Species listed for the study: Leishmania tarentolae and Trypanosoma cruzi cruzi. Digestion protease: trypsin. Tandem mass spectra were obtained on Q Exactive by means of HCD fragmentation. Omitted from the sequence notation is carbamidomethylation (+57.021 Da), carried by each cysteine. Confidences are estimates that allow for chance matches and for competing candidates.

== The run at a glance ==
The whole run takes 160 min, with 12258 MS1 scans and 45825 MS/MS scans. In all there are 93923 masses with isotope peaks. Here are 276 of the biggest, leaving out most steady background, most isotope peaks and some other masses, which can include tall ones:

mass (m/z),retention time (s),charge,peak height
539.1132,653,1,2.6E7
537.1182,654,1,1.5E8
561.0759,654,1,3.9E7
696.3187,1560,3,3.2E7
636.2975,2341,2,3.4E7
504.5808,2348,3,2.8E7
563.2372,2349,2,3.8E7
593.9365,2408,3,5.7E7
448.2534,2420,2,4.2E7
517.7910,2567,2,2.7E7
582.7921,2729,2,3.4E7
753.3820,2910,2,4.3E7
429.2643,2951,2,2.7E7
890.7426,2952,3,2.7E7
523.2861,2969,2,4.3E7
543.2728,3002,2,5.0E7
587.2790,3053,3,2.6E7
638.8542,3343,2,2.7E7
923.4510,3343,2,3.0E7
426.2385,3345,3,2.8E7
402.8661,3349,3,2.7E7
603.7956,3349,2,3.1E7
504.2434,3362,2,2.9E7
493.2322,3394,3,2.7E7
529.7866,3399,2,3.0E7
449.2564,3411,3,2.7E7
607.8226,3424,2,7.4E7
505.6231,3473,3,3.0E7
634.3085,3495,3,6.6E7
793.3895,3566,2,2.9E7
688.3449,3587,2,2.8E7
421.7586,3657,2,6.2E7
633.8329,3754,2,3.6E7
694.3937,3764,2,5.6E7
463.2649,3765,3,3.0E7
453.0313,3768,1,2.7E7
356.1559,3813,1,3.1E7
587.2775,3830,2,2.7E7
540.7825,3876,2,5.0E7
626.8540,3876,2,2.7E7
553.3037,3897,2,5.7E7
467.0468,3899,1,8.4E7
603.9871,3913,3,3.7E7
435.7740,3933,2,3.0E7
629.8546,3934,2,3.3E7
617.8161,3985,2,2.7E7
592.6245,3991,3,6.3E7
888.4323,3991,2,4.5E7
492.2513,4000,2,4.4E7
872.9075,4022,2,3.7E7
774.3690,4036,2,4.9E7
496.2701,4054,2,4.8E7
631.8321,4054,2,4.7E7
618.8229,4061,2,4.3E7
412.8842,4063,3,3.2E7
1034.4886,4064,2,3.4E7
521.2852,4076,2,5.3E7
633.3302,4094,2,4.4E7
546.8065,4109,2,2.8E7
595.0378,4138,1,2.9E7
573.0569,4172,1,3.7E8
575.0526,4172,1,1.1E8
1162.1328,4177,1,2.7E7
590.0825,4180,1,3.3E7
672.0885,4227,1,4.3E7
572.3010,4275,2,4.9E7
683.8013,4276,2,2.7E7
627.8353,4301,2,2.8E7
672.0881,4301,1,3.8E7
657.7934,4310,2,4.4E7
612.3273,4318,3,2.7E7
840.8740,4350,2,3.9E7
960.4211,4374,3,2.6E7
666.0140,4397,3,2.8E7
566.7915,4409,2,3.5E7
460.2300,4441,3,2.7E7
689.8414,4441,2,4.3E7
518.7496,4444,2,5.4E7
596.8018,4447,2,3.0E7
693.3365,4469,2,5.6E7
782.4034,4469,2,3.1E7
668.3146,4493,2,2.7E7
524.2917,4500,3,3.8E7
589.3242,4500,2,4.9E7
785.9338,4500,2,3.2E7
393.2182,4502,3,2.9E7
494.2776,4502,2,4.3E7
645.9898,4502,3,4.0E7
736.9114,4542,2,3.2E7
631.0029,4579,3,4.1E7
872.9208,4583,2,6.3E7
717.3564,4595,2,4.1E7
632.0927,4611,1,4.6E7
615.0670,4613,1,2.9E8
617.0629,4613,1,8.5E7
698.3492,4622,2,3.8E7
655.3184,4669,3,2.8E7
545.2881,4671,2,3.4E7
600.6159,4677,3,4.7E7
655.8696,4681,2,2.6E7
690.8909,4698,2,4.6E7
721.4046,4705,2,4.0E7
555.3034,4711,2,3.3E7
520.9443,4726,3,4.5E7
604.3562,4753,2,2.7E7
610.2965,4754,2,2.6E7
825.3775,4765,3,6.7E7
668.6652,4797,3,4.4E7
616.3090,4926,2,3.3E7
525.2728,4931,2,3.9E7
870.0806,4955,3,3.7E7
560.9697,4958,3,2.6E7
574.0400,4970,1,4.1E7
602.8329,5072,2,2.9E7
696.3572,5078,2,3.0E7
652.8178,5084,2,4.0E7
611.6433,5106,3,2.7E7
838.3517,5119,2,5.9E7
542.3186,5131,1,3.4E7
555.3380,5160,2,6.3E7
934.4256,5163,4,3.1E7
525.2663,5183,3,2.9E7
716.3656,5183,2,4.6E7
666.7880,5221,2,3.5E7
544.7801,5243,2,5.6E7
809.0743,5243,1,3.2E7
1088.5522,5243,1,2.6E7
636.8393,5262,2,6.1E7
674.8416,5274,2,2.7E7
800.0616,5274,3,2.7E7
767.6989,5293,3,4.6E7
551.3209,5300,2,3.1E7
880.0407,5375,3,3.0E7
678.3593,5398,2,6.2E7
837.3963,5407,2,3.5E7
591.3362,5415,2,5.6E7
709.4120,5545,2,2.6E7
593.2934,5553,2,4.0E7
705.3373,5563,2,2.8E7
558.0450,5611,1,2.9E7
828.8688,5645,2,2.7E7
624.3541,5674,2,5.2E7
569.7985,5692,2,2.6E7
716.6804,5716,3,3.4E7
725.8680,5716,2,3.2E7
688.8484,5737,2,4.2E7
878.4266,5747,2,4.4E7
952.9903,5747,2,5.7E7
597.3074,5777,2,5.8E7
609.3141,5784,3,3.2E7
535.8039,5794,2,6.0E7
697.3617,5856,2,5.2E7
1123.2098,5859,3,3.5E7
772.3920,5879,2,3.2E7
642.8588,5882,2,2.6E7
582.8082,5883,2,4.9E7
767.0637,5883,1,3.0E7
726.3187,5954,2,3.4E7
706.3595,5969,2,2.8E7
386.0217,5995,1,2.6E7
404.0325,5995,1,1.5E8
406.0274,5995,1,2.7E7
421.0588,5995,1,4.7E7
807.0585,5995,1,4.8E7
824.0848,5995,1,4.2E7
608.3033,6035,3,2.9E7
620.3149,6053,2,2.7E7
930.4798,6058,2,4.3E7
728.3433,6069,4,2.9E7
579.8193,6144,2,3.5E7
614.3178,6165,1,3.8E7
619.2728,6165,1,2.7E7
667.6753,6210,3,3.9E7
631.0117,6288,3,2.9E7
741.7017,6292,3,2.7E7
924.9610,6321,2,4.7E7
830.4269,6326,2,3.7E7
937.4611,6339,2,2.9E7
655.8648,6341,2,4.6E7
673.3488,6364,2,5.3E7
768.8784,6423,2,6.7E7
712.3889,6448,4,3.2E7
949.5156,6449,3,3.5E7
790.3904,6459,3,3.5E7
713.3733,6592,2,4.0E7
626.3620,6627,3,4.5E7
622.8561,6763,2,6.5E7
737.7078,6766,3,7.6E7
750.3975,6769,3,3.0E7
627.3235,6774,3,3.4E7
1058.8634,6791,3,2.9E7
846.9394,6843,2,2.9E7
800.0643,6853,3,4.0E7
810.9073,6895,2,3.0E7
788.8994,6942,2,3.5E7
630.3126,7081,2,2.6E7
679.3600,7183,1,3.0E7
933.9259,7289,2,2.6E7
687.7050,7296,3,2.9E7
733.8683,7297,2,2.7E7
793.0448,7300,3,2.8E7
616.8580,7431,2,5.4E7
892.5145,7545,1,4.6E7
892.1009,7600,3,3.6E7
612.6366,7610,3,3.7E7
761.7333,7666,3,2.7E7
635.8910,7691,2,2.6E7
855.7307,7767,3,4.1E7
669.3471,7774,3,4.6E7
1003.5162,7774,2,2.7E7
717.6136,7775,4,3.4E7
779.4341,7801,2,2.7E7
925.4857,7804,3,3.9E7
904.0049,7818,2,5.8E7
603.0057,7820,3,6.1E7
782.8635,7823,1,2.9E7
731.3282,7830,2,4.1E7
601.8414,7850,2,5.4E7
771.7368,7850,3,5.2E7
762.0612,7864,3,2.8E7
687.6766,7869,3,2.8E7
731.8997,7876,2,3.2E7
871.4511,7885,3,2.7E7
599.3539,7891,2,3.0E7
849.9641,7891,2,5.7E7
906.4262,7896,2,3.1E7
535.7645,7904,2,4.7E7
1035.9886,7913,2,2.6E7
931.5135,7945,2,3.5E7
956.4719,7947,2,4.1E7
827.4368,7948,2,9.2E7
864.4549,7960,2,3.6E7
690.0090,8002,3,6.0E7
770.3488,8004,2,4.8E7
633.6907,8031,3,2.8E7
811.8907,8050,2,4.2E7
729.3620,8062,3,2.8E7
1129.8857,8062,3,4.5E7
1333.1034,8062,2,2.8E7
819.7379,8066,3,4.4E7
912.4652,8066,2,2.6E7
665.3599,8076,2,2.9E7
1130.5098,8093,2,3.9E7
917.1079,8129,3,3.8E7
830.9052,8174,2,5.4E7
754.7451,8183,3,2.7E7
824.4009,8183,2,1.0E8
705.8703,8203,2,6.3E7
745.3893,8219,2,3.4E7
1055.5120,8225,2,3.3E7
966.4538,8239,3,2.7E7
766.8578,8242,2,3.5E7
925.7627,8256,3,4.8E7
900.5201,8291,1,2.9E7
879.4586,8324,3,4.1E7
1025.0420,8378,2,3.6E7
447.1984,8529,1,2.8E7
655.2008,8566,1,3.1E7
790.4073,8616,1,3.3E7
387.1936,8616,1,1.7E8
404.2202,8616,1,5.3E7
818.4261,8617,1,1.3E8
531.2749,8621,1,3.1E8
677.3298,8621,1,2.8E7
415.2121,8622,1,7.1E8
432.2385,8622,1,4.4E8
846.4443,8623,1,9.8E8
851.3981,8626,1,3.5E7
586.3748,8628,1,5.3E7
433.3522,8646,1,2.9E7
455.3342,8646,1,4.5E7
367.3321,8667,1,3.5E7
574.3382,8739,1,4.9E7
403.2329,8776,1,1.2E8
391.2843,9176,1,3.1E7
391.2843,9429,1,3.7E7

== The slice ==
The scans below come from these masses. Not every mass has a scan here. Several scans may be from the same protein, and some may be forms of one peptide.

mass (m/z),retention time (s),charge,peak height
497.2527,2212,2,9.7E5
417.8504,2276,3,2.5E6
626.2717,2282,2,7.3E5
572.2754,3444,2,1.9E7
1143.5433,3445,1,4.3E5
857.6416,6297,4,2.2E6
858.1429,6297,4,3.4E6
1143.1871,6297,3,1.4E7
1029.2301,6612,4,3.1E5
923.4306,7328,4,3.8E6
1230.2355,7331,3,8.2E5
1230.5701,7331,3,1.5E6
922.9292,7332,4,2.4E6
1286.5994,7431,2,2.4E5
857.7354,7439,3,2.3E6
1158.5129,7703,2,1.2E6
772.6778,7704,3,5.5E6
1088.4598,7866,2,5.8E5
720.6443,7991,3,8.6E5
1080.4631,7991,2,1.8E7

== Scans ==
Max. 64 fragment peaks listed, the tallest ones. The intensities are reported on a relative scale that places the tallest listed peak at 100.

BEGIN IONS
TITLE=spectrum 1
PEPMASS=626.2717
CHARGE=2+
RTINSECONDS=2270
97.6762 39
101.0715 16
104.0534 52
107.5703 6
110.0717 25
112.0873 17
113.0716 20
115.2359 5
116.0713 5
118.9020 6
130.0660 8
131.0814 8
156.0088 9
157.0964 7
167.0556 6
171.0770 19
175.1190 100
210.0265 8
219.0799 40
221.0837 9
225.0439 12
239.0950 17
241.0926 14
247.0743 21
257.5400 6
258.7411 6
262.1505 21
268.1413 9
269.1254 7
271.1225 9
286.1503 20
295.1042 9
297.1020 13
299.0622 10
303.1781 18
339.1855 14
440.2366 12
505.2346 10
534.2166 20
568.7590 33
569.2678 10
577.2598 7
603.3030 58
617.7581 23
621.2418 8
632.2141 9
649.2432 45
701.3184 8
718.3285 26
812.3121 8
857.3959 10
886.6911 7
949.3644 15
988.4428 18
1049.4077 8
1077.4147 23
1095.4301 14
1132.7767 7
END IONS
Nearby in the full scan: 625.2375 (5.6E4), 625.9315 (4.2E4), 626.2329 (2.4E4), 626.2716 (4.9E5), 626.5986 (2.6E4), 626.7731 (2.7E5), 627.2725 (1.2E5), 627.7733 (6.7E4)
Marked peaks:
175.1190,y1 +R
303.1781,y2 +Q
440.2366,y3 +H
603.3030,y4 +Y
718.3285,y5 +D
568.7590,y8++ +MMR
247.0743,b2 +DM
534.2166,b4 +MR
649.2432,b5 +D
812.3121,b6 +Y
949.3644,b7 +H
1077.4147,b8 +Q
286.1503,y2-NH3
857.3959,y6-NH3
988.4428,y7-NH3
632.2141,b5-NH3
219.0799,a2
617.7581,precursor-NH3++
101.0715,immonium Q
104.0534,immonium M
110.0717,immonium H
112.0873,immonium R-NH3
ID: DMMRDYHQR
Probability: 99%
Protein: Uncharacterized protein (LtaPh_1912651, A0A640KEC3)

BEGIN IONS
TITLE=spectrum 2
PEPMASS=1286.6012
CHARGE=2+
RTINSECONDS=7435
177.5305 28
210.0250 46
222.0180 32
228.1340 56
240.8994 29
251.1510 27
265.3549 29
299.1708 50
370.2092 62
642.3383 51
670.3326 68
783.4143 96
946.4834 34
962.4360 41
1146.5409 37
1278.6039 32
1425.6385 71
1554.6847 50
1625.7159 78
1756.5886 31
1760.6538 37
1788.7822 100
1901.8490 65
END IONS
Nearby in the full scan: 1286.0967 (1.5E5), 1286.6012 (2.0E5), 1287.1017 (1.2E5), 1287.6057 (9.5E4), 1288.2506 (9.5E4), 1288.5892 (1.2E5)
Marked peaks:
962.4360,y7
1425.6385,y11
1554.6847,y12 +E
1625.7159,y13 +A
1788.7822,y14 +Y
1901.8490,y15 +L
228.1340,b2 +NL
299.1708,b3 +A
370.2092,b4 +A
670.3326,b6 +YH
783.4143,b7 +L
946.4834,b8 +Y
1146.5409,b10 +AE
642.3383,a6
251.1510,internal-HL
ID: NLAAYHLYAEAYQTQQEESWR isolated at M+1
Probability: 90%
Protein: Uncharacterized protein (LtaPh_1912651, A0A640KEC3)

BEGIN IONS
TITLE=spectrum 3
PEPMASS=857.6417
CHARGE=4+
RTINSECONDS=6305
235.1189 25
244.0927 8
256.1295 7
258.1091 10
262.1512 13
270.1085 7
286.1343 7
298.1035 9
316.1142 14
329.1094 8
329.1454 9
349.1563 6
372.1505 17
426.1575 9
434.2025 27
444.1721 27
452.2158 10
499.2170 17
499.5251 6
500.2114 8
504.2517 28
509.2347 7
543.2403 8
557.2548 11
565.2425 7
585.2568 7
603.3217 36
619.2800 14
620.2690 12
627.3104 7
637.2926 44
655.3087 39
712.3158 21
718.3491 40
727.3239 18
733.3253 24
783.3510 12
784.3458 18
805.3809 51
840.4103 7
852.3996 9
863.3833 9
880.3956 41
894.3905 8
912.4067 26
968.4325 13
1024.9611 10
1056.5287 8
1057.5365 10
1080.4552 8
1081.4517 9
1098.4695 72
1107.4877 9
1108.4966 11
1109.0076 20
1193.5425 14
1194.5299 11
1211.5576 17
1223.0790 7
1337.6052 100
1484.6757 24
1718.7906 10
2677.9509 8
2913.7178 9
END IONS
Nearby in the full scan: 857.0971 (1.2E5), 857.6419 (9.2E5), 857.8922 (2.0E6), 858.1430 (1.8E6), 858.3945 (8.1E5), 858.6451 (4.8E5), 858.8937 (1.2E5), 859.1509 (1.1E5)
Marked peaks:
262.1512,y2 +SR
504.2517,y4 +NQ
603.3217,y5 +V
718.3491,y6 +D
805.3809,y7 +S
968.4325,y8 +Y
1337.6052,y12
1484.6757,y13 +F
1718.7906,y15 +PH
1024.9611,y18++ +SEN
1109.0076,y20++ +PA
1223.0790,y22++ +DL
372.1505,b4
655.3087,b7 +PSV
712.3158,b8 +G
783.3510,b9 +A
912.4067,b10 +E
1098.4695,b12 +AD
1211.5576,b13 +L
298.1035,b3-NH3
637.2926,b7-H2O
894.3905,b10-H2O
1080.4552,b12-H2O
1081.4517,b12-NH3
1193.5425,b13-H2O
1194.5299,b13-NH3
627.3104,a7
235.1189,internal-PH
244.0927,internal-DQ
256.1295,internal-PAS
258.1091,internal-GAE
316.1142,internal-EAD
329.1454,internal-DVN
499.2170,internal-PASEN
620.2690,internal-PTGNYS
ID: ADQGPSVGAEADLPASENPHFPTGNYSDVNQSR
Probability: 99%
Protein: Uncharacterized protein (LtaPh_1912651, A0A640KEC3)

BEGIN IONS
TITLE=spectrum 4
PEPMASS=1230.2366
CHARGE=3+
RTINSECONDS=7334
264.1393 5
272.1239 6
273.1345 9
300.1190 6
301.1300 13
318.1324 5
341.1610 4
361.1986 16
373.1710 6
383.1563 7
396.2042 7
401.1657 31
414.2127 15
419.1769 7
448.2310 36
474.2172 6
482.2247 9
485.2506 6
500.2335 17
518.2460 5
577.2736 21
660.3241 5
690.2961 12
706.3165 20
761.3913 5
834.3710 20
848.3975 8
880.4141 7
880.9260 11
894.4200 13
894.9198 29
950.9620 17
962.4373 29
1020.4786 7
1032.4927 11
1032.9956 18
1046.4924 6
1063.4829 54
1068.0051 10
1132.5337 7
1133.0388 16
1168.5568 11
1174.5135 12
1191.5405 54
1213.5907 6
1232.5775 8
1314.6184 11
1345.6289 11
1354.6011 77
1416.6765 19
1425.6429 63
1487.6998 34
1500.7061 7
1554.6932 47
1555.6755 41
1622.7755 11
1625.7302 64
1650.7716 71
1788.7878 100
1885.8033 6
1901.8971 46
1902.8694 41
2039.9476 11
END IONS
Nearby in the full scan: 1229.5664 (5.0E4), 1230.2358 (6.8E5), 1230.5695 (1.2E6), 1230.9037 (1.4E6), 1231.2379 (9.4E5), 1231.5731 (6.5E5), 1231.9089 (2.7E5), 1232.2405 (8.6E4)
Marked peaks:
361.1986,y2 +WR
448.2310,y3 +S
577.2736,y4 +E
706.3165,y5 +E
834.3710,y6 +Q
962.4373,y7 +Q
1063.4829,y8 +T
1191.5405,y9 +Q
1354.6011,y10 +Y
1425.6429,y11 +A
1554.6932,y12 +E
1625.7302,y13 +A
1788.7878,y14 +Y
318.1324,b3 +SET
419.1769,b4 +T
518.2460,b5 +V
690.2961,b7 +GD
1345.6289,b13
1416.6765,b14 +A
1487.6998,b15 +A
1650.7716,b16 +Y
894.4200,b17++ +H
950.9620,b18++ +L
1032.4927,b19++ +Y
1068.0051,b20++ +A
1132.5337,b21++ +E
1174.5135,y9-NH3
300.1190,b3-H2O
401.1657,b4-H2O
500.2335,b5-H2O
1622.7755,a16
272.1239,internal-VGD
273.1345,internal-YH-CO
301.1300,internal-YH
373.1710,internal-TVGD
414.2127,internal-YHL
485.2506,internal-AYHL
1032.9956,b19++ isotope
1133.0388,b21++ isotope
ID: SETTVGDGTNRNLAAYHLYAEAYQTQQEESWR
Probability: 99%
Protein: Uncharacterized protein (LtaPh_1912651, A0A640KEC3)

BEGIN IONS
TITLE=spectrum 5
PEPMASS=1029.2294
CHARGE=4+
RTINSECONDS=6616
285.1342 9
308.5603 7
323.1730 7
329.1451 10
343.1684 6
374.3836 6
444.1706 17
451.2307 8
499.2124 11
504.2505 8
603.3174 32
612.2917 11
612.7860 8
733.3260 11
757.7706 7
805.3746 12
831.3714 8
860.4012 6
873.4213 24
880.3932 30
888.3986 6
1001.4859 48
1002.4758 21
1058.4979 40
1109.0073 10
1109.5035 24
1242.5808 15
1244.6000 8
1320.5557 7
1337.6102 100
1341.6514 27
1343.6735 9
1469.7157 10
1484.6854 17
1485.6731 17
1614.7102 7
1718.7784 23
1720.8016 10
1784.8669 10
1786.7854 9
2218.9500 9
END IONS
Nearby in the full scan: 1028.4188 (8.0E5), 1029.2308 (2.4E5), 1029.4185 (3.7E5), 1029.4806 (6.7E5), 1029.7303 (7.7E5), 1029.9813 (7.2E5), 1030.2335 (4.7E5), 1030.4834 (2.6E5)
Compared with scan 3, this peptide measures about 686.35 Da heavier. Recurring here: scan 3's y4, y5, y7, y12, y13, y15 and y20++. Shifted by that mass: scan 3's b4 to 1058.4979 (b10 here), b7 to 1341.6514 (b13 here), b9 to 1469.7157 (b15 here).
Marked peaks:
504.2505,y4
603.3174,y5 +V
805.3746,y7 +SD
1337.6102,y12
1484.6854,y13 +F
1718.7784,y15 +PH
1109.0073,y20++
873.4213,b8
1001.4859,b9 +Q
1058.4979,b10 +G
1242.5808,b12 +PS
1341.6514,b13 +V
1469.7157,b15 +GA
1320.5557,y12-NH3
612.7860,b12-H2O++
285.1342,internal-HF
329.1451,internal-DVN
343.1684,internal-RAD
499.2124,internal-PASEN
1109.5035,y20++ isotope
ID: GISLCRADQGPSVGAEADLPASENPHFPTGNYSDVNQSR
Probability: 90%
Protein: Uncharacterized protein (LtaPh_1912651, A0A640KEC3)

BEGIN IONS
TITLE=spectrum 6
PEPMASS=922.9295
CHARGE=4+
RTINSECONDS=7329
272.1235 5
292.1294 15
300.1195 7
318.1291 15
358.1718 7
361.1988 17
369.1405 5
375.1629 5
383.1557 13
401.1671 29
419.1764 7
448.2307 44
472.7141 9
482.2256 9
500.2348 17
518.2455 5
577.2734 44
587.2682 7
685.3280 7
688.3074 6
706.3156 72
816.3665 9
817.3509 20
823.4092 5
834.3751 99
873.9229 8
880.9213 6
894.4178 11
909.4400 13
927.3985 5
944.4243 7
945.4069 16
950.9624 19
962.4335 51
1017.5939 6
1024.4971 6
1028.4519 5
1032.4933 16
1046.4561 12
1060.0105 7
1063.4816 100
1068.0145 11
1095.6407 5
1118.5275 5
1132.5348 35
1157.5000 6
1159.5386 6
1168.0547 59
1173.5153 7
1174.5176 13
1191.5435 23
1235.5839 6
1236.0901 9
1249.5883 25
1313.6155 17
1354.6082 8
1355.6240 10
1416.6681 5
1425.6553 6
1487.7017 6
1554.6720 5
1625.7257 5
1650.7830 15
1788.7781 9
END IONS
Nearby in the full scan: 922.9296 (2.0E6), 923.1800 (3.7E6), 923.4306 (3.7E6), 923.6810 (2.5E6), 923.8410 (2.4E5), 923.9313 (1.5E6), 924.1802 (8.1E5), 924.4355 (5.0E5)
Same neutral mass as scan 4, in a different charge state and at about the same time. Shared peaks include scan 4's y7, y8, y9, y10, y11, y12, y13 and y14.
Marked peaks:
361.1988,y2 +WR
448.2307,y3 +S
577.2734,y4 +E
706.3156,y5 +E
834.3751,y6 +Q
962.4335,y7 +Q
1063.4816,y8 +T
1191.5435,y9 +Q
1354.6082,y10 +Y
1425.6553,y11 +A
1554.6720,y12 +E
1625.7257,y13 +A
1788.7781,y14 +Y
318.1291,b3 +SET
419.1764,b4 +T
518.2455,b5 +V
1416.6681,b14
1487.7017,b15 +A
1650.7830,b16 +Y
894.4178,b17++ +H
950.9624,b18++ +L
1032.4933,b19++ +Y
1068.0145,b20++ +A
1132.5348,b21++ +E
1168.0547,b22++ +A
1249.5883,b23++ +Y
1313.6155,b24++ +Q
688.3074,y5-H2O
816.3665,y6-H2O
817.3509,y6-NH3
944.4243,y7-H2O
945.4069,y7-NH3
472.7141,y7-H2O++
1046.4561,y8-NH3
1173.5153,y9-H2O
1174.5176,y9-NH3
587.2682,y9-H2O++
300.1195,b3-H2O
401.1671,b4-H2O
500.2348,b5-H2O
1159.5386,b22-NH3++
1355.6240,b25-NH3++
272.1235,internal-VGD
292.1294,internal-YQ
358.1718,internal-QTQ
ID: SETTVGDGTNRNLAAYHLYAEAYQTQQEESWR
Probability: 99%
Protein: Uncharacterized protein (LtaPh_1912651, A0A640KEC3)

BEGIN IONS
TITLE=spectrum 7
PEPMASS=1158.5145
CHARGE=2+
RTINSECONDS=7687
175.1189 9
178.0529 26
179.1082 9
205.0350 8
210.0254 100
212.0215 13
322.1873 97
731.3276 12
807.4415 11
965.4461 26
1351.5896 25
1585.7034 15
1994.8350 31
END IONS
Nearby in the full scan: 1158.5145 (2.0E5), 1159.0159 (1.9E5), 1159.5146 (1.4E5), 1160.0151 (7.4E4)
Marked peaks:
175.1189,y1 +R
322.1873,y2 +F
965.4461,y8
1585.7034,y14
731.3276,b5
1351.5896,b11
1994.8350,b17
ID: RMQWEPSSSFDCLAPSDFR
Probability: 60%
Protein: Uncharacterized protein (LtaPh_1912651, A0A640KEC3), if the peptide is right

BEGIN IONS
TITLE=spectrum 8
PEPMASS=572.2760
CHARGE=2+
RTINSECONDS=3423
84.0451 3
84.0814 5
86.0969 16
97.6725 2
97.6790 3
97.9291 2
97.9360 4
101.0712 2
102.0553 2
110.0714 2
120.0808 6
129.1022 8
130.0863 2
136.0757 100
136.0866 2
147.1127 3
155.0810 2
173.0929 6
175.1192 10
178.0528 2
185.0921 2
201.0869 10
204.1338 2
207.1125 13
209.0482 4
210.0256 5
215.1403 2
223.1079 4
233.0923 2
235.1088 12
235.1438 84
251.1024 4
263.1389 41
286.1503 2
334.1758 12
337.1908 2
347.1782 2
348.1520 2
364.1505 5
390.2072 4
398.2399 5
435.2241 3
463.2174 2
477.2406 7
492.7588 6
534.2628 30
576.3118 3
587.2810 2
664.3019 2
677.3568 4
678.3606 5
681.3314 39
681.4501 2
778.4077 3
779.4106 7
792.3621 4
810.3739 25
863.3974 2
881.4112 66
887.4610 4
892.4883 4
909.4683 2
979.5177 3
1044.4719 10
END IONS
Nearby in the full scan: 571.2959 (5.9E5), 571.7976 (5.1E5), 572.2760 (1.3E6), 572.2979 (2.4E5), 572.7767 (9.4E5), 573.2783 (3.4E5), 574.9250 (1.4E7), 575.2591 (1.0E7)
Marked peaks:
175.1192,y1 +R
390.2072,y3 +SQ
477.2406,y4 +S
534.2628,y5 +G
681.3314,y6 +F
810.3739,y7 +E
881.4112,y8 +A
1044.4719,y9 +Y
263.1389,b2 +VY
334.1758,b3 +A
463.2174,b4 +E
286.1503,y2-NH3
664.3019,y6-NH3
792.3621,y7-H2O
863.3974,y8-H2O
235.1438,a2
435.2241,a4
173.0929,internal-AE-CO
201.0869,internal-AE
207.1125,internal-YA-CO
235.1088,internal-YA
364.1505,internal-YAE
84.0451,immonium E-H2O
101.0712,immonium Q
102.0553,immonium E
120.0808,immonium F
136.0757,immonium Y
ID: VYAEFGSSQR
Probability: 99%
Protein: Uncharacterized protein (LtaPh_1912651, A0A640KEC3)

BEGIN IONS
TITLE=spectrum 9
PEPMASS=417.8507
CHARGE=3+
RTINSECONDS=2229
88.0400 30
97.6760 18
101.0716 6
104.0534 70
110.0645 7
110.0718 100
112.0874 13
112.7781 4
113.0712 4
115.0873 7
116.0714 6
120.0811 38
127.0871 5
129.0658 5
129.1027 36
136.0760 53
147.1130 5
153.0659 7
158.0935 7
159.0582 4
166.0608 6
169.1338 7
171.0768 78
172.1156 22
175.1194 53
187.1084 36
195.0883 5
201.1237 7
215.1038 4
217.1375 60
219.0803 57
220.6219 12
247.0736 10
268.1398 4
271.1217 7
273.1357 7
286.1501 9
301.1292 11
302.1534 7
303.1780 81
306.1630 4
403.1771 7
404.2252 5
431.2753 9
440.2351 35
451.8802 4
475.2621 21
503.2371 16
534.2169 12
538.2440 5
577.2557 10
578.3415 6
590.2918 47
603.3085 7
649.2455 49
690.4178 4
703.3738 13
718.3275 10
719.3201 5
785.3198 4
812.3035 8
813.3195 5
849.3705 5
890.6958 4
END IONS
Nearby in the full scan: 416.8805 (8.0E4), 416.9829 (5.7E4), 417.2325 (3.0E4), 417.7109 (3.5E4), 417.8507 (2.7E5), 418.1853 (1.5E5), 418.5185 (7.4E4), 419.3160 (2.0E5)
The same neutral mass as scan 1, at another charge. The peaks in common include scan 1's b4, b5, b6, y1, y2, y3, y4 and y5.
Marked peaks:
175.1194,y1 +R
303.1780,y2 +Q
440.2351,y3 +H
220.6219,y3++
603.3085,y4 +Y
302.1534,y4++
718.3275,y5 +D
503.2371,y7++ +MR
247.0736,b2 +DM
534.2169,b4 +MR
649.2455,b5 +D
812.3035,b6 +Y
158.0935,y1-NH3
286.1501,y2-NH3
88.0400,a1
219.0803,a2
273.1357,internal-YH-CO
301.1292,internal-YH
403.1771,internal-MRD
101.0716,immonium Q
104.0534,immonium M
110.0718,immonium H
112.0874,immonium R-NH3
136.0760,immonium Y
ID: DMMRDYHQR
Probability: 95%
Protein: Uncharacterized protein (LtaPh_1912651, A0A640KEC3)

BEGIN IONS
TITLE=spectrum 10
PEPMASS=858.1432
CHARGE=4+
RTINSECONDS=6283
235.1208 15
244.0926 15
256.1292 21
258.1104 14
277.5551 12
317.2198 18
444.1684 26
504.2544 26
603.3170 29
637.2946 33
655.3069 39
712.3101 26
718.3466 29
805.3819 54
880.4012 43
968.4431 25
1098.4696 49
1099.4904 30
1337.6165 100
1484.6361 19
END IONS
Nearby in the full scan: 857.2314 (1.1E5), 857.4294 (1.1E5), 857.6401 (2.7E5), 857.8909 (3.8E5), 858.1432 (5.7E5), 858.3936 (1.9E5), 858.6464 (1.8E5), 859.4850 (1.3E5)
Marked peaks:
504.2544,y4
603.3170,y5 +V
718.3466,y6 +D
805.3819,y7 +S
968.4431,y8 +Y
1337.6165,y12
655.3069,b7
1098.4696,b12
637.2946,b7-H2O
235.1208,internal-PH
244.0926,internal-DQ
256.1292,internal-PAS
258.1104,internal-GAE
ID: ADQGPSVGAEADLPASENPHFPTGNYSDVNQSR isolated at M+2
Probability: 90%
Protein: Uncharacterized protein (LtaPh_1912651, A0A640KEC3)

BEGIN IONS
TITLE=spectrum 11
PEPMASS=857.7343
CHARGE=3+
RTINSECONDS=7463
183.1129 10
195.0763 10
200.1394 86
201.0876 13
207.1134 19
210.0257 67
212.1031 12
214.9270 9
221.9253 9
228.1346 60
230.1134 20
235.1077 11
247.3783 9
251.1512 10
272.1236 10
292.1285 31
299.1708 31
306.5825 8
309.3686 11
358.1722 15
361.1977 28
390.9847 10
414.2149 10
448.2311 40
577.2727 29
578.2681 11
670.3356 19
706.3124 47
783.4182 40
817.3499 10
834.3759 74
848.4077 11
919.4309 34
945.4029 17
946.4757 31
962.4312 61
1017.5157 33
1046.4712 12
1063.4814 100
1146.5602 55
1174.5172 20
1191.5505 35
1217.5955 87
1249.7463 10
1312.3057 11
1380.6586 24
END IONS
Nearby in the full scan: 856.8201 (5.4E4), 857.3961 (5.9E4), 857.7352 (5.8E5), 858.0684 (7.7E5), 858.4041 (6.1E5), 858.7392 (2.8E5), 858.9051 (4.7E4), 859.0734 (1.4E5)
Compared with scan 4, the neutral mass is about 1117.51 Da lighter. The peaks in common include that scan's y2, y3, y4, y5, y6, y7, y8 and y9. Shifted by that mass: scan 4's b14 to 299.1708 (b3 here).
Marked peaks:
361.1977,y2 +WR
448.2311,y3 +S
577.2727,y4 +E
706.3124,y5 +E
834.3759,y6 +Q
962.4312,y7 +Q
1063.4814,y8 +T
1191.5505,y9 +Q
228.1346,b2 +NL
299.1708,b3 +A
670.3356,b6 +AYH
783.4182,b7 +L
946.4757,b8 +Y
1017.5157,b9 +A
1146.5602,b10 +E
1217.5955,b11 +A
1380.6586,b12 +Y
817.3499,y6-NH3
945.4029,y7-NH3
1174.5172,y9-NH3
200.1394,a2
201.0876,internal-AE
207.1134,internal-AY-CO
212.1031,internal-QT-H2O
230.1134,internal-QT
235.1077,internal-AY
251.1512,internal-HL
272.1236,internal-AEA
292.1285,internal-YQ
358.1722,internal-QTQ
414.2149,internal-YHL
ID: NLAAYHLYAEAYQTQQEESWR
Probability: 99%
Protein: Uncharacterized protein (LtaPh_1912651, A0A640KEC3)

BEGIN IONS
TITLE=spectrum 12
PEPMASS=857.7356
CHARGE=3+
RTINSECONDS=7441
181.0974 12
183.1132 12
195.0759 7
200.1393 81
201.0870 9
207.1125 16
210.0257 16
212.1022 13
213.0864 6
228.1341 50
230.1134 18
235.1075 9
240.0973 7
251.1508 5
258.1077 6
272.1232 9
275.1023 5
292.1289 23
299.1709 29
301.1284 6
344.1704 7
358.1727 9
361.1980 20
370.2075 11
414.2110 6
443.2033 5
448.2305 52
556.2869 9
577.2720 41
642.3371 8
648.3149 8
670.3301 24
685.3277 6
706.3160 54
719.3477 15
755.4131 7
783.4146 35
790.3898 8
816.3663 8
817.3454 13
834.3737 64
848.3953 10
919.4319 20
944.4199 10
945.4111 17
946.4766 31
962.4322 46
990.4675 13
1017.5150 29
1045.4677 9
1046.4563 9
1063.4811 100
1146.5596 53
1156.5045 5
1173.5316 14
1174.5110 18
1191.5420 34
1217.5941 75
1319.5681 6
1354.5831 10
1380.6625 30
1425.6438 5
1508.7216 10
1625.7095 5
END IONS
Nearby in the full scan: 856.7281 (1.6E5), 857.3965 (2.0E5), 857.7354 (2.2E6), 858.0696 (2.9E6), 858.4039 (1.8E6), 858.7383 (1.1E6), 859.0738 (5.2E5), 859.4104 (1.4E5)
Same precursor as scan 11 and at about the same time. The peaks in common include scan 11's y2, y3, y4, y5, y6, y7, y8 and y9.
Marked peaks:
361.1980,y2 +WR
448.2305,y3 +S
577.2720,y4 +E
706.3160,y5 +E
834.3737,y6 +Q
962.4322,y7 +Q
1063.4811,y8 +T
1191.5420,y9 +Q
1425.6438,y11 +AY
1625.7095,y13 +AE
228.1341,b2 +NL
299.1709,b3 +A
370.2075,b4 +A
670.3301,b6 +YH
783.4146,b7 +L
946.4766,b8 +Y
1017.5150,b9 +A
1146.5596,b10 +E
1217.5941,b11 +A
1380.6625,b12 +Y
1508.7216,b13 +Q
344.1704,y2-NH3
816.3663,y6-H2O
817.3454,y6-NH3
944.4199,y7-H2O
945.4111,y7-NH3
1045.4677,y8-H2O
1046.4563,y8-NH3
1173.5316,y9-H2O
1174.5110,y9-NH3
200.1393,a2
642.3371,a6
201.0870,internal-AE
207.1125,internal-AY-CO
212.1022,internal-QT-H2O
230.1134,internal-QT
235.1075,internal-AY
240.0973,internal-QE-H2O
251.1508,internal-HL
258.1077,internal-QE
272.1232,internal-AEA
292.1289,internal-YQ
301.1284,internal-YH
358.1727,internal-QTQ
414.2110,internal-YHL
443.2033,internal-AAYH
ID: NLAAYHLYAEAYQTQQEESWR
Probability: 99%
Protein: Uncharacterized protein (LtaPh_1912651, A0A640KEC3)

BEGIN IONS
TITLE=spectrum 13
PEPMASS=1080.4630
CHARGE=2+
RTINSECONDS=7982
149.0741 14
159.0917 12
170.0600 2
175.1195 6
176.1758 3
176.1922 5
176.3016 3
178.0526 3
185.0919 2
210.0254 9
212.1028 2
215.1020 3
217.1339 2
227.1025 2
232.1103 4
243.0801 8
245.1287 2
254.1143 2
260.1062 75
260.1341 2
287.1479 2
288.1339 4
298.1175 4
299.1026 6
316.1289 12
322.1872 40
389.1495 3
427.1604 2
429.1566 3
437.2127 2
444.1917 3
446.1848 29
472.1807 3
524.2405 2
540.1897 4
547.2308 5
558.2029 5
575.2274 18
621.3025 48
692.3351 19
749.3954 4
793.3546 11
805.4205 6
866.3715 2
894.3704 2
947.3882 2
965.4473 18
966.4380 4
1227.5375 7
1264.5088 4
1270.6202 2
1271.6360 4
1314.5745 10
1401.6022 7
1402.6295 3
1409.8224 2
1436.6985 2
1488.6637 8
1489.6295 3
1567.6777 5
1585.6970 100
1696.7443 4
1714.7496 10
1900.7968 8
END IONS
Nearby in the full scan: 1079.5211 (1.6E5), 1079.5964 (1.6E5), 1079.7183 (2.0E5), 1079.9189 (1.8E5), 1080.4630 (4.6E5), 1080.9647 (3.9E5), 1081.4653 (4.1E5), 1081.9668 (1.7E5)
Marked peaks:
175.1195,y1 +R
322.1872,y2 +F
437.2127,y3 +D
524.2405,y4 +S
621.3025,y5 +P
692.3351,y6 +A
805.4205,y7 +L
965.4473,y8 +C
1227.5375,y10 +FD
1314.5745,y11 +S
1401.6022,y12 +S
1488.6637,y13 +S
1585.6970,y14 +P
793.3546,y14++
1714.7496,y15 +E
1900.7968,y16 +W
260.1062,b2 +MQ
446.1848,b3 +W
575.2274,b4 +E
1567.6777,y14-H2O
1696.7443,y15-H2O
243.0801,b2-NH3
429.1566,b3-NH3
558.2029,b4-NH3
232.1103,a2
547.2308,a4
185.0919,internal-PS
227.1025,internal-EP
288.1339,internal-WE-CO
298.1175,internal-WE-H2O
316.1289,internal-WE
389.1495,internal-DCL
159.0917,immonium W
ID: MQWEPSSSFDCLAPSDFR
Probability: 99%
Protein: Uncharacterized protein (LtaPh_1912651, A0A640KEC3)

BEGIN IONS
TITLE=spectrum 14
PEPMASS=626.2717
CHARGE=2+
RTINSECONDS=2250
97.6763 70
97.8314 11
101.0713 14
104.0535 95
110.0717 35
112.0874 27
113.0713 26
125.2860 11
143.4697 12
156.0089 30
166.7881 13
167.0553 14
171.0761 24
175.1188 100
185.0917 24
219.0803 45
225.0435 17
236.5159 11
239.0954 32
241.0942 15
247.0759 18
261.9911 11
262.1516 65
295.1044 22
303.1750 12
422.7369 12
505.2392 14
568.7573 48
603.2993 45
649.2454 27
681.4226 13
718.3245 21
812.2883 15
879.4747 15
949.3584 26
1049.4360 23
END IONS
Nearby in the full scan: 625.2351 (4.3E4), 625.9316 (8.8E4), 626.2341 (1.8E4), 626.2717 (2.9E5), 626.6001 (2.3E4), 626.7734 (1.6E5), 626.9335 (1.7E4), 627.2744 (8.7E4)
The same precursor as scan 1 and at about the same time. Shared peaks include that scan's b2, b5, b7, y1, y2, y4, y5 and y8++.
Marked peaks:
175.1188,y1 +R
303.1750,y2 +Q
603.2993,y4 +YH
718.3245,y5 +D
568.7573,y8++ +MMR
247.0759,b2 +DM
649.2454,b5 +MRD
949.3584,b7 +YH
219.0803,a2
101.0713,immonium Q
104.0535,immonium M
110.0717,immonium H
112.0874,immonium R-NH3
ID: DMMRDYHQR
Probability: 99%
Protein: Uncharacterized protein (LtaPh_1912651, A0A640KEC3)

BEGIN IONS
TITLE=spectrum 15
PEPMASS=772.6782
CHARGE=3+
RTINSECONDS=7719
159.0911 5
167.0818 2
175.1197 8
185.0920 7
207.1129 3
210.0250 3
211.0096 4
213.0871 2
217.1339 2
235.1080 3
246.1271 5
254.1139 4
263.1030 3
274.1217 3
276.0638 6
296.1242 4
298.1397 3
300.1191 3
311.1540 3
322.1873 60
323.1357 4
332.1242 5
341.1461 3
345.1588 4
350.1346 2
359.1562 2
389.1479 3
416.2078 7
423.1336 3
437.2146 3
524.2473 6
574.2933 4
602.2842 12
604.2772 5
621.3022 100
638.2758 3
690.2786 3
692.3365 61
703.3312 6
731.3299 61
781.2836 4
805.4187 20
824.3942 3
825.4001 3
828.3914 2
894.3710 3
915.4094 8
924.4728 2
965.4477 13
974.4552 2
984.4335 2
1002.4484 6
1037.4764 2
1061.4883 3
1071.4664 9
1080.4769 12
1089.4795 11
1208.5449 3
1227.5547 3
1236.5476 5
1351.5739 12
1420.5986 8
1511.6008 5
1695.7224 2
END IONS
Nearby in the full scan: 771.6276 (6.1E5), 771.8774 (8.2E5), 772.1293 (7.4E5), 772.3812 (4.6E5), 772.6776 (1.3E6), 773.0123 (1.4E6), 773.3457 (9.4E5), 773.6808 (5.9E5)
Relative to scan 13, the neutral mass is about 156.10 Da heavier. The peaks in common include scan 13's y2, y3, y4, y5, y6, y7, y8 and y10. Shifted by that mass: that scan's b2 to 416.2078 (b3 here), b3 to 602.2842 (b4 here), b4 to 731.3299 (b5 here).
Marked peaks:
175.1197,y1 +R
322.1873,y2 +F
437.2146,y3 +D
524.2473,y4 +S
621.3022,y5 +P
311.1540,y5++
692.3365,y6 +A
805.4187,y7 +L
965.4477,y8 +C
1080.4769,y9 +D
1227.5547,y10 +F
416.2078,b3 +RMQ
602.2842,b4 +W
731.3299,b5 +E
828.3914,b6 +P
915.4094,b7 +S
1002.4484,b8 +S
1089.4795,b9 +S
1236.5476,b10 +F
1351.5739,b11 +D
1511.6008,b12 +C
1695.7224,b14 +LA
1071.4664,b18++
254.1139,y4-NH3++
604.2772,y5-NH3
984.4335,b8-H2O
574.2933,a4
703.3312,a5
974.4552,a8
1061.4883,a9
1208.5449,a10
167.0818,internal-PS-H2O
185.0920,internal-PS
207.1129,internal-SF-CO
235.1080,internal-SF
246.1271,internal-CL-CO
263.1030,internal-FD
274.1217,internal-CL
276.0638,internal-DC
300.1191,internal-PSD
332.1242,internal-SFD-H2O
345.1588,internal-CLA
350.1346,internal-SFD
359.1562,internal-PSSS
389.1479,internal-DCL
423.1336,internal-FDC
159.0911,immonium W
ID: RMQWEPSSSFDCLAPSDFR
Probability: 99%
Protein: Uncharacterized protein (LtaPh_1912651, A0A640KEC3)

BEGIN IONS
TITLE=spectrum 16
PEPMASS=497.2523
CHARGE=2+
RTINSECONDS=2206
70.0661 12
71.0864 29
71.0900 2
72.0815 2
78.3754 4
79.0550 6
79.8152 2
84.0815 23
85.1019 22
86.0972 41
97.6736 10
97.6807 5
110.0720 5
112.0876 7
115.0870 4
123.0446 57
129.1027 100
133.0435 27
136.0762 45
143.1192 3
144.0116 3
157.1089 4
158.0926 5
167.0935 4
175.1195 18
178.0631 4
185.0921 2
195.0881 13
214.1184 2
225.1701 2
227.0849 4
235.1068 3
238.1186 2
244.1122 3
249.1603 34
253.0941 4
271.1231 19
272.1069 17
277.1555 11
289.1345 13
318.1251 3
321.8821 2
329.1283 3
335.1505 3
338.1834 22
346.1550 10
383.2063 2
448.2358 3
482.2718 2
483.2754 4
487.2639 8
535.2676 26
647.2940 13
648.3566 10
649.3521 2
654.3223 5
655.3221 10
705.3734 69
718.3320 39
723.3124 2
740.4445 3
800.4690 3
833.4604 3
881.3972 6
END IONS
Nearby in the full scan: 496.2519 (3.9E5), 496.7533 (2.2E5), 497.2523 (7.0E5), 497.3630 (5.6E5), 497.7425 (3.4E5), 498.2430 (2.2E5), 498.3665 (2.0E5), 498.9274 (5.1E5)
Marked peaks:
175.1195,y1 +R
335.1505,y2 +C
448.2358,y3 +L
535.2676,y4 +S
648.3566,y5 +I
705.3734,y6 +G
289.1345,b2 +CK
346.1550,b3 +G
157.1089,y1-H2O
158.0926,y1-NH3
318.1251,y2-NH3
271.1231,b2-H2O
272.1069,b2-NH3
329.1283,b3-NH3
133.0435,a1
84.0815,immonium K-NH3
86.0972,immonium L/I
112.0876,immonium R-NH3
ID: CKGISLCR
Probability: 99%
Protein: Uncharacterized protein (LtaPh_1912651, A0A640KEC3)
Another precursor seems to contribute: LYACSPQR (2+, m/z 497.74): b2 277.1555, y4 487.2639, y5 647.2940, y6 718.3320, y7 881.3972

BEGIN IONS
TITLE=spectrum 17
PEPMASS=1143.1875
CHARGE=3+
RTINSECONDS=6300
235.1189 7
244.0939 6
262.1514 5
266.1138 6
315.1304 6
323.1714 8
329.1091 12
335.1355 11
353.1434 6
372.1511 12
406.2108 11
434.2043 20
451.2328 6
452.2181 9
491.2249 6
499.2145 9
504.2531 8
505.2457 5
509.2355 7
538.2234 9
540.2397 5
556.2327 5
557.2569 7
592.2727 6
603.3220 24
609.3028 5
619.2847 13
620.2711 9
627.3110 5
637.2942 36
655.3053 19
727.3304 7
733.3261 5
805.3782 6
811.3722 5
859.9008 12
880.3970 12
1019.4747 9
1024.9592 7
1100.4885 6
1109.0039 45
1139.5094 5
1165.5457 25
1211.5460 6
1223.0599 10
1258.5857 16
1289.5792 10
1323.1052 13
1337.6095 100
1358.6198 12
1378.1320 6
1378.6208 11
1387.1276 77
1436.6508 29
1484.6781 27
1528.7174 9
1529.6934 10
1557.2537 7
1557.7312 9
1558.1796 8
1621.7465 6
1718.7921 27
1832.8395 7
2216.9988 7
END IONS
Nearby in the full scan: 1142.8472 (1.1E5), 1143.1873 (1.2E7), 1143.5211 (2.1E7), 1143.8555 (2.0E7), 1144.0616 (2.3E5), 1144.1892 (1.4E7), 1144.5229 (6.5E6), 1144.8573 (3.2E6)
Same neutral mass as scan 3, in a different charge state and at about the same time. Recurring here: scan 3's y5, y7, y12, y13, y15, y18++, y20++ and y22++.
Marked peaks:
262.1514,y2 +SR
504.2531,y4 +NQ
603.3220,y5 +V
805.3782,y7 +SD
1139.5094,y10 +GNY
1337.6095,y12 +PT
1484.6781,y13 +F
1621.7465,y14 +H
811.3722,y14++
1718.7921,y15 +P
859.9008,y15++
1832.8395,y16 +N
1024.9592,y18++ +SE
2216.9988,y20 +PA
1109.0039,y20++
1165.5457,y21++ +L
1223.0599,y22++ +D
1258.5857,y23++ +A
1323.1052,y24++ +E
1358.6198,y25++ +A
1387.1276,y26++ +G
1436.6508,y27++ +V
1528.7174,y29++ +PS
315.1304,b3 +ADQ
372.1511,b4 +G
556.2327,b6 +PS
655.3053,b7 +V
1211.5460,b13
1100.4885,y20-NH3++
1378.1320,y26-H2O++
1378.6208,y26-NH3++
538.2234,b6-H2O
637.2942,b7-H2O
627.3110,a7
235.1189,internal-PH
244.0939,internal-DQ
335.1355,internal-GNY
499.2145,internal-PASEN
620.2711,internal-PTGNYS
ID: ADQGPSVGAEADLPASENPHFPTGNYSDVNQSR
Probability: 99%
Protein: Uncharacterized protein (LtaPh_1912651, A0A640KEC3)

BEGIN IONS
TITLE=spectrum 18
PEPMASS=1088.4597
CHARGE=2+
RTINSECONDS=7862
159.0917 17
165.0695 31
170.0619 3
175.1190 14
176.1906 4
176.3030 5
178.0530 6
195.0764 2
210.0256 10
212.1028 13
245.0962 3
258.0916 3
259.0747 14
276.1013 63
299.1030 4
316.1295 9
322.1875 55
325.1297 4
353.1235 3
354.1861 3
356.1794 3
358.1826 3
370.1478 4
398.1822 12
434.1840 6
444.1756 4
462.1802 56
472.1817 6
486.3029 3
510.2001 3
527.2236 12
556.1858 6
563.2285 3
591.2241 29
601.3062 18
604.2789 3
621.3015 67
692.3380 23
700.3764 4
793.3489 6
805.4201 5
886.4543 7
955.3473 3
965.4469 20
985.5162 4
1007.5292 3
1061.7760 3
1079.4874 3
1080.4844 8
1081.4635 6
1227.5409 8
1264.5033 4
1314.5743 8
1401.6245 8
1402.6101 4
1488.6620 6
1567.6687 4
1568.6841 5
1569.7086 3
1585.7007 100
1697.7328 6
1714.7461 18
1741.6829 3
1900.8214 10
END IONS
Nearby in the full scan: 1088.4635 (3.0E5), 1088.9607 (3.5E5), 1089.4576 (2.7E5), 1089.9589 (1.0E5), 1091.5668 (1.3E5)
Compared with scan 13, this peptide measures about 15.99 Da heavier. The peaks in common include scan 13's y10, y11, y12, y13, y14, y14++, y15 and y16. Shifted by that mass: that scan's b2 to 276.1013, b3 to 462.1802, b4 to 591.2241.
Marked peaks:
175.1190,y1 +R
322.1875,y2 +F
621.3015,y5 +PSD
692.3380,y6 +A
805.4201,y7 +L
965.4469,y8 +C
1080.4844,y9 +D
1227.5409,y10 +F
1314.5743,y11 +S
1401.6245,y12 +S
1488.6620,y13 +S
1585.7007,y14 +P
793.3489,y14++
1714.7461,y15 +E
1900.8214,y16 +W
276.1013,b2 +M(ox)Q
462.1802,b3 +W
591.2241,b4 +E
604.2789,y5-NH3
1567.6687,y14-H2O
1568.6841,y14-NH3
1697.7328,y15-NH3
212.1028,b2-CH4SO
258.0916,b2-H2O
259.0747,b2-NH3
398.1822,b3-CH4SO
444.1756,b3-H2O
527.2236,b4-CH4SO
434.1840,a3
563.2285,a4
316.1295,internal-WE
159.0917,immonium W
ID: M(ox)QWEPSSSFDCLAPSDFR
Probability: 99%
Protein: Uncharacterized protein (LtaPh_1912651, A0A640KEC3)

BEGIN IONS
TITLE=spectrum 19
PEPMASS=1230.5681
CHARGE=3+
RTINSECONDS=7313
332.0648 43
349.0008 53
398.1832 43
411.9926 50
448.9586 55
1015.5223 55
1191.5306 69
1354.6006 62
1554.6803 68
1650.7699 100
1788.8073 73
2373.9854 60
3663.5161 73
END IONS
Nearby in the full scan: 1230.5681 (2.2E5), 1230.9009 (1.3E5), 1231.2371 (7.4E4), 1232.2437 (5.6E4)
Marked peaks:
1191.5306,y9
1354.6006,y10 +Y
1554.6803,y12 +EA
1650.7699,b16
ID: SETTVGDGTNRNLAAYHLYAEAYQTQQEESWR isolated at M+1
Probability: 60%
Protein: Uncharacterized protein (LtaPh_1912651, A0A640KEC3), if the peptide is right

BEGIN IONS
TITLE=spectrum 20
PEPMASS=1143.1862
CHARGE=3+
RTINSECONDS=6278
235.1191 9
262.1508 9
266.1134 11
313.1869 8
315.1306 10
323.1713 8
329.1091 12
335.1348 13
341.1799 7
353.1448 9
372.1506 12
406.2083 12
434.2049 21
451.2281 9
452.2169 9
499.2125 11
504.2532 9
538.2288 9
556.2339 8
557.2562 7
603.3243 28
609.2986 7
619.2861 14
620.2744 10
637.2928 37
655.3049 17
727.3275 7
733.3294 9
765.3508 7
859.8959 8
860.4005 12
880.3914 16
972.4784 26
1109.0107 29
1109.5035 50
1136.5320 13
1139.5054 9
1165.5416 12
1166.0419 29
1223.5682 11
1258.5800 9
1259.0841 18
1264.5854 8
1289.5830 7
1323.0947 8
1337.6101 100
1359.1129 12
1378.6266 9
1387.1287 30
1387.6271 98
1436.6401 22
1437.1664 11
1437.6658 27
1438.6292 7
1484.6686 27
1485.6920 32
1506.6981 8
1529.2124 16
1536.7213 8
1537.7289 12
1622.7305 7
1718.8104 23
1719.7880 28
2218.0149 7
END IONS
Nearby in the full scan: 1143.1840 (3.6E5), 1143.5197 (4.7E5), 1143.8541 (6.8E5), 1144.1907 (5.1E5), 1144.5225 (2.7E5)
Same neutral mass as scan 3, in a different charge state and at about the same time. Shared peaks include scan 3's b7, y2, y4, y5, y12, y13, y15 and y20++.
Marked peaks:
262.1508,y2 +SR
504.2532,y4 +NQ
603.3243,y5 +V
1139.5054,y10
1337.6101,y12 +PT
1484.6686,y13 +F
1718.8104,y15 +PH
859.8959,y15++
1109.0107,y20++
1165.5416,y21++ +L
1258.5800,y23++ +AD
1323.0947,y24++ +E
1387.1287,y26++ +GA
315.1306,b3 +ADQ
372.1506,b4 +G
556.2339,b6 +PS
655.3049,b7 +V
1378.6266,y26-NH3++
538.2288,b6-H2O
637.2928,b7-H2O
765.3508,b9-H2O
235.1191,internal-PH
335.1348,internal-GNY
341.1799,internal-GPSV
499.2125,internal-PASEN
860.4005,y15++ isotope
1109.5035,y20++ isotope
1166.0419,y21++ isotope
1259.0841,y23++ isotope
ID: ADQGPSVGAEADLPASENPHFPTGNYSDVNQSR
Probability: 90%
Protein: Uncharacterized protein (LtaPh_1912651, A0A640KEC3)

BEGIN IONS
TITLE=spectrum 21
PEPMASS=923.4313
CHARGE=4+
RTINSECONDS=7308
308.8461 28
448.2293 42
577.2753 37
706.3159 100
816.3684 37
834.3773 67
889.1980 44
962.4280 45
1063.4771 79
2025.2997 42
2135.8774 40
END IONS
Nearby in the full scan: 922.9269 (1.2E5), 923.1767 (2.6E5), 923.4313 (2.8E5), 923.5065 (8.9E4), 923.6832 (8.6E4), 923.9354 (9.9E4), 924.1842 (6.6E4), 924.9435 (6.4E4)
Marked peaks:
448.2293,y3 +SWR
577.2753,y4 +E
706.3159,y5 +E
834.3773,y6 +Q
962.4280,y7 +Q
1063.4771,y8 +T
816.3684,y6-H2O
ID: SETTVGDGTNRNLAAYHLYAEAYQTQQEESWR isolated at M+2
Probability: 60%
Protein: Uncharacterized protein (LtaPh_1912651, A0A640KEC3), if the peptide is right

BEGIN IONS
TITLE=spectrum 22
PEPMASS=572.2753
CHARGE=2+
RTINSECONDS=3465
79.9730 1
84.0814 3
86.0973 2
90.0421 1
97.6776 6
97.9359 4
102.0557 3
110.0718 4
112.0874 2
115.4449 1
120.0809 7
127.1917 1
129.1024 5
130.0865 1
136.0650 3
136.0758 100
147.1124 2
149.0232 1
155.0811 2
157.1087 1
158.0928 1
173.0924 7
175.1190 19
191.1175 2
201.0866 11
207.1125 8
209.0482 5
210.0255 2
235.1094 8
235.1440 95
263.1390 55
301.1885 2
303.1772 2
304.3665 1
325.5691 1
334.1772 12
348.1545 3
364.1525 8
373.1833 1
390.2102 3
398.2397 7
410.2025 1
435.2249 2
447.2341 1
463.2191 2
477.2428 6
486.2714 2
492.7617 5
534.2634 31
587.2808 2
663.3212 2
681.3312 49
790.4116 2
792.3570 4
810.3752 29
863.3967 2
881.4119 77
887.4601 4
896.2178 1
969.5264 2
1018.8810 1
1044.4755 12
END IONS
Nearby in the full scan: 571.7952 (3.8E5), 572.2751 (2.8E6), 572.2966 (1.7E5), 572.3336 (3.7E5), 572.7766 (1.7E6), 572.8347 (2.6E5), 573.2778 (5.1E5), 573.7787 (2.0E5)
Same precursor as scan 8. Recurring here: scan 8's y1, y3, y4, y5, y6, y7, y8 and y9.
Marked peaks:
175.1190,y1 +R
303.1772,y2 +Q
390.2102,y3 +S
477.2428,y4 +S
534.2634,y5 +G
681.3312,y6 +F
810.3752,y7 +E
881.4119,y8 +A
1044.4755,y9 +Y
263.1390,b2 +VY
334.1772,b3 +A
463.2191,b4 +E
157.1087,y1-H2O
158.0928,y1-NH3
373.1833,y3-NH3
663.3212,y6-H2O
792.3570,y7-H2O
863.3967,y8-H2O
235.1440,a2
435.2249,a4
173.0924,internal-AE-CO
201.0866,internal-AE
207.1125,internal-YA-CO
235.1094,internal-YA
348.1545,internal-AEF
364.1525,internal-YAE
102.0557,immonium E
112.0874,immonium R-NH3
120.0809,immonium F
136.0758,immonium Y
ID: VYAEFGSSQR
Probability: 99%
Protein: Uncharacterized protein (LtaPh_1912651, A0A640KEC3)

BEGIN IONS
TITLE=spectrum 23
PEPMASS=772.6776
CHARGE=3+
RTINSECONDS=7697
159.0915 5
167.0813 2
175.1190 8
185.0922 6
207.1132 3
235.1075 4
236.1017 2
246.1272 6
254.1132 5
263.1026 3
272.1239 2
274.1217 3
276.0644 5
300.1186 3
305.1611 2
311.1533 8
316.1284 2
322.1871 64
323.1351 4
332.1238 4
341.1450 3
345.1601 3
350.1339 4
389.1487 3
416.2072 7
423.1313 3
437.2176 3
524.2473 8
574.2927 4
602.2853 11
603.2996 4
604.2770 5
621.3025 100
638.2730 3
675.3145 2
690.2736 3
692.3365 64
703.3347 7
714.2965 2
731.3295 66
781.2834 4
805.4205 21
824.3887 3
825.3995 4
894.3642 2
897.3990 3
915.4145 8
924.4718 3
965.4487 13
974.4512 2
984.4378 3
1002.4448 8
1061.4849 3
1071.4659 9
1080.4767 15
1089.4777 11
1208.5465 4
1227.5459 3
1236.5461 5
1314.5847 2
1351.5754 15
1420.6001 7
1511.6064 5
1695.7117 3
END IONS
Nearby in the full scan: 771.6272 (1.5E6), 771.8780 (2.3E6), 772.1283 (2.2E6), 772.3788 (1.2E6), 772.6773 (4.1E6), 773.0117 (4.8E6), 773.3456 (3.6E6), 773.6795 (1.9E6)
Same precursor as scan 15 and at about the same time. The peaks in common include scan 15's y4, y5, y5++, y6, y7, y8, y9 and y10.
Marked peaks:
175.1190,y1 +R
322.1871,y2 +F
437.2176,y3 +D
524.2473,y4 +S
621.3025,y5 +P
311.1533,y5++
692.3365,y6 +A
805.4205,y7 +L
965.4487,y8 +C
1080.4767,y9 +D
1227.5459,y10 +F
1314.5847,y11 +S
416.2072,b3 +RMQ
602.2853,b4 +W
731.3295,b5 +E
915.4145,b7 +PS
1002.4448,b8 +S
1089.4777,b9 +S
1236.5461,b10 +F
1351.5754,b11 +D
1511.6064,b12 +C
1695.7117,b14 +LA
1071.4659,b18++
305.1611,y2-NH3
254.1132,y4-NH3++
604.2770,y5-NH3
675.3145,y6-NH3
714.2965,b5-NH3
897.3990,b7-H2O
984.4378,b8-H2O
574.2927,a4
703.3347,a5
974.4512,a8
1061.4849,a9
1208.5465,a10
167.0813,internal-PS-H2O
185.0922,internal-PS
207.1132,internal-SF-CO
235.1075,internal-SF
246.1272,internal-CL-CO
263.1026,internal-FD
272.1239,internal-PSS
274.1217,internal-CL
276.0644,internal-DC
300.1186,internal-PSD
316.1284,internal-WE
332.1238,internal-SFD-H2O
345.1601,internal-CLA
350.1339,internal-SFD
389.1487,internal-DCL
423.1313,internal-FDC
159.0915,immonium W
ID: RMQWEPSSSFDCLAPSDFR
Probability: 99%
Protein: Uncharacterized protein (LtaPh_1912651, A0A640KEC3)

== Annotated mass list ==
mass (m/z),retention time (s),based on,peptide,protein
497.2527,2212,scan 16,CKGISLCR,Uncharacterized protein (A0A640KEC3)
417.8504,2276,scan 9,DMMRDYHQR,Uncharacterized protein (A0A640KEC3)
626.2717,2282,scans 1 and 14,DMMRDYHQR,Uncharacterized protein (A0A640KEC3)
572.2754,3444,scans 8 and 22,VYAEFGSSQR,Uncharacterized protein (A0A640KEC3)
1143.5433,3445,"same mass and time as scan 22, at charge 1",VYAEFGSSQR,Uncharacterized protein (A0A640KEC3)
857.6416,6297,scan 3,ADQGPSVGAEADLPASENPHFPTGNYSDVNQSR,Uncharacterized protein (A0A640KEC3)
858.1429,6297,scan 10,ADQGPSVGAEADLPASENPHFPTGNYSDVNQSR isolated at M+2,Uncharacterized protein (A0A640KEC3)
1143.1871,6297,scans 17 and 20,ADQGPSVGAEADLPASENPHFPTGNYSDVNQSR,Uncharacterized protein (A0A640KEC3)
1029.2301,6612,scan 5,GISLCRADQGPSVGAEADLPASENPHFPTGNYSDVNQSR,Uncharacterized protein (A0A640KEC3)
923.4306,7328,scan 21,SETTVGDGTNRNLAAYHLYAEAYQTQQEESWR isolated at M+2 (uncertain),"Uncharacterized protein (A0A640KEC3), if the peptide is right"
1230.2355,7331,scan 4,SETTVGDGTNRNLAAYHLYAEAYQTQQEESWR,Uncharacterized protein (A0A640KEC3)
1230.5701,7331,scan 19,SETTVGDGTNRNLAAYHLYAEAYQTQQEESWR isolated at M+1 (uncertain),"Uncharacterized protein (A0A640KEC3), if the peptide is right"
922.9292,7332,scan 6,SETTVGDGTNRNLAAYHLYAEAYQTQQEESWR,Uncharacterized protein (A0A640KEC3)
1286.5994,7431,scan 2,NLAAYHLYAEAYQTQQEESWR isolated at M+1,Uncharacterized protein (A0A640KEC3)
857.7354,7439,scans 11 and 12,NLAAYHLYAEAYQTQQEESWR,Uncharacterized protein (A0A640KEC3)
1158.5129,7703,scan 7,RMQWEPSSSFDCLAPSDFR (uncertain),"Uncharacterized protein (A0A640KEC3), if the peptide is right"
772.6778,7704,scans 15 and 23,RMQWEPSSSFDCLAPSDFR,Uncharacterized protein (A0A640KEC3)
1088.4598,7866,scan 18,M(ox)QWEPSSSFDCLAPSDFR,Uncharacterized protein (A0A640KEC3)
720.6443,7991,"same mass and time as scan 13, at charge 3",MQWEPSSSFDCLAPSDFR,Uncharacterized protein (A0A640KEC3)
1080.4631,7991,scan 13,MQWEPSSSFDCLAPSDFR,Uncharacterized protein (A0A640KEC3)

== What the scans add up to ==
- Scans 1, 2, 3, 4, 5, 6, 8, 9, 10, 11, 12, 13, 14, 15, 16, 17, 18, 20, 22 and 23: 9 peptides of Uncharacterized protein (LtaPh_1912651, A0A640KEC3). These scans cover residues 237-245, 255-264, 267-285, 290-321 and 330-370 of its 915 residues. Scans 7, 19 and 21 may belong here too.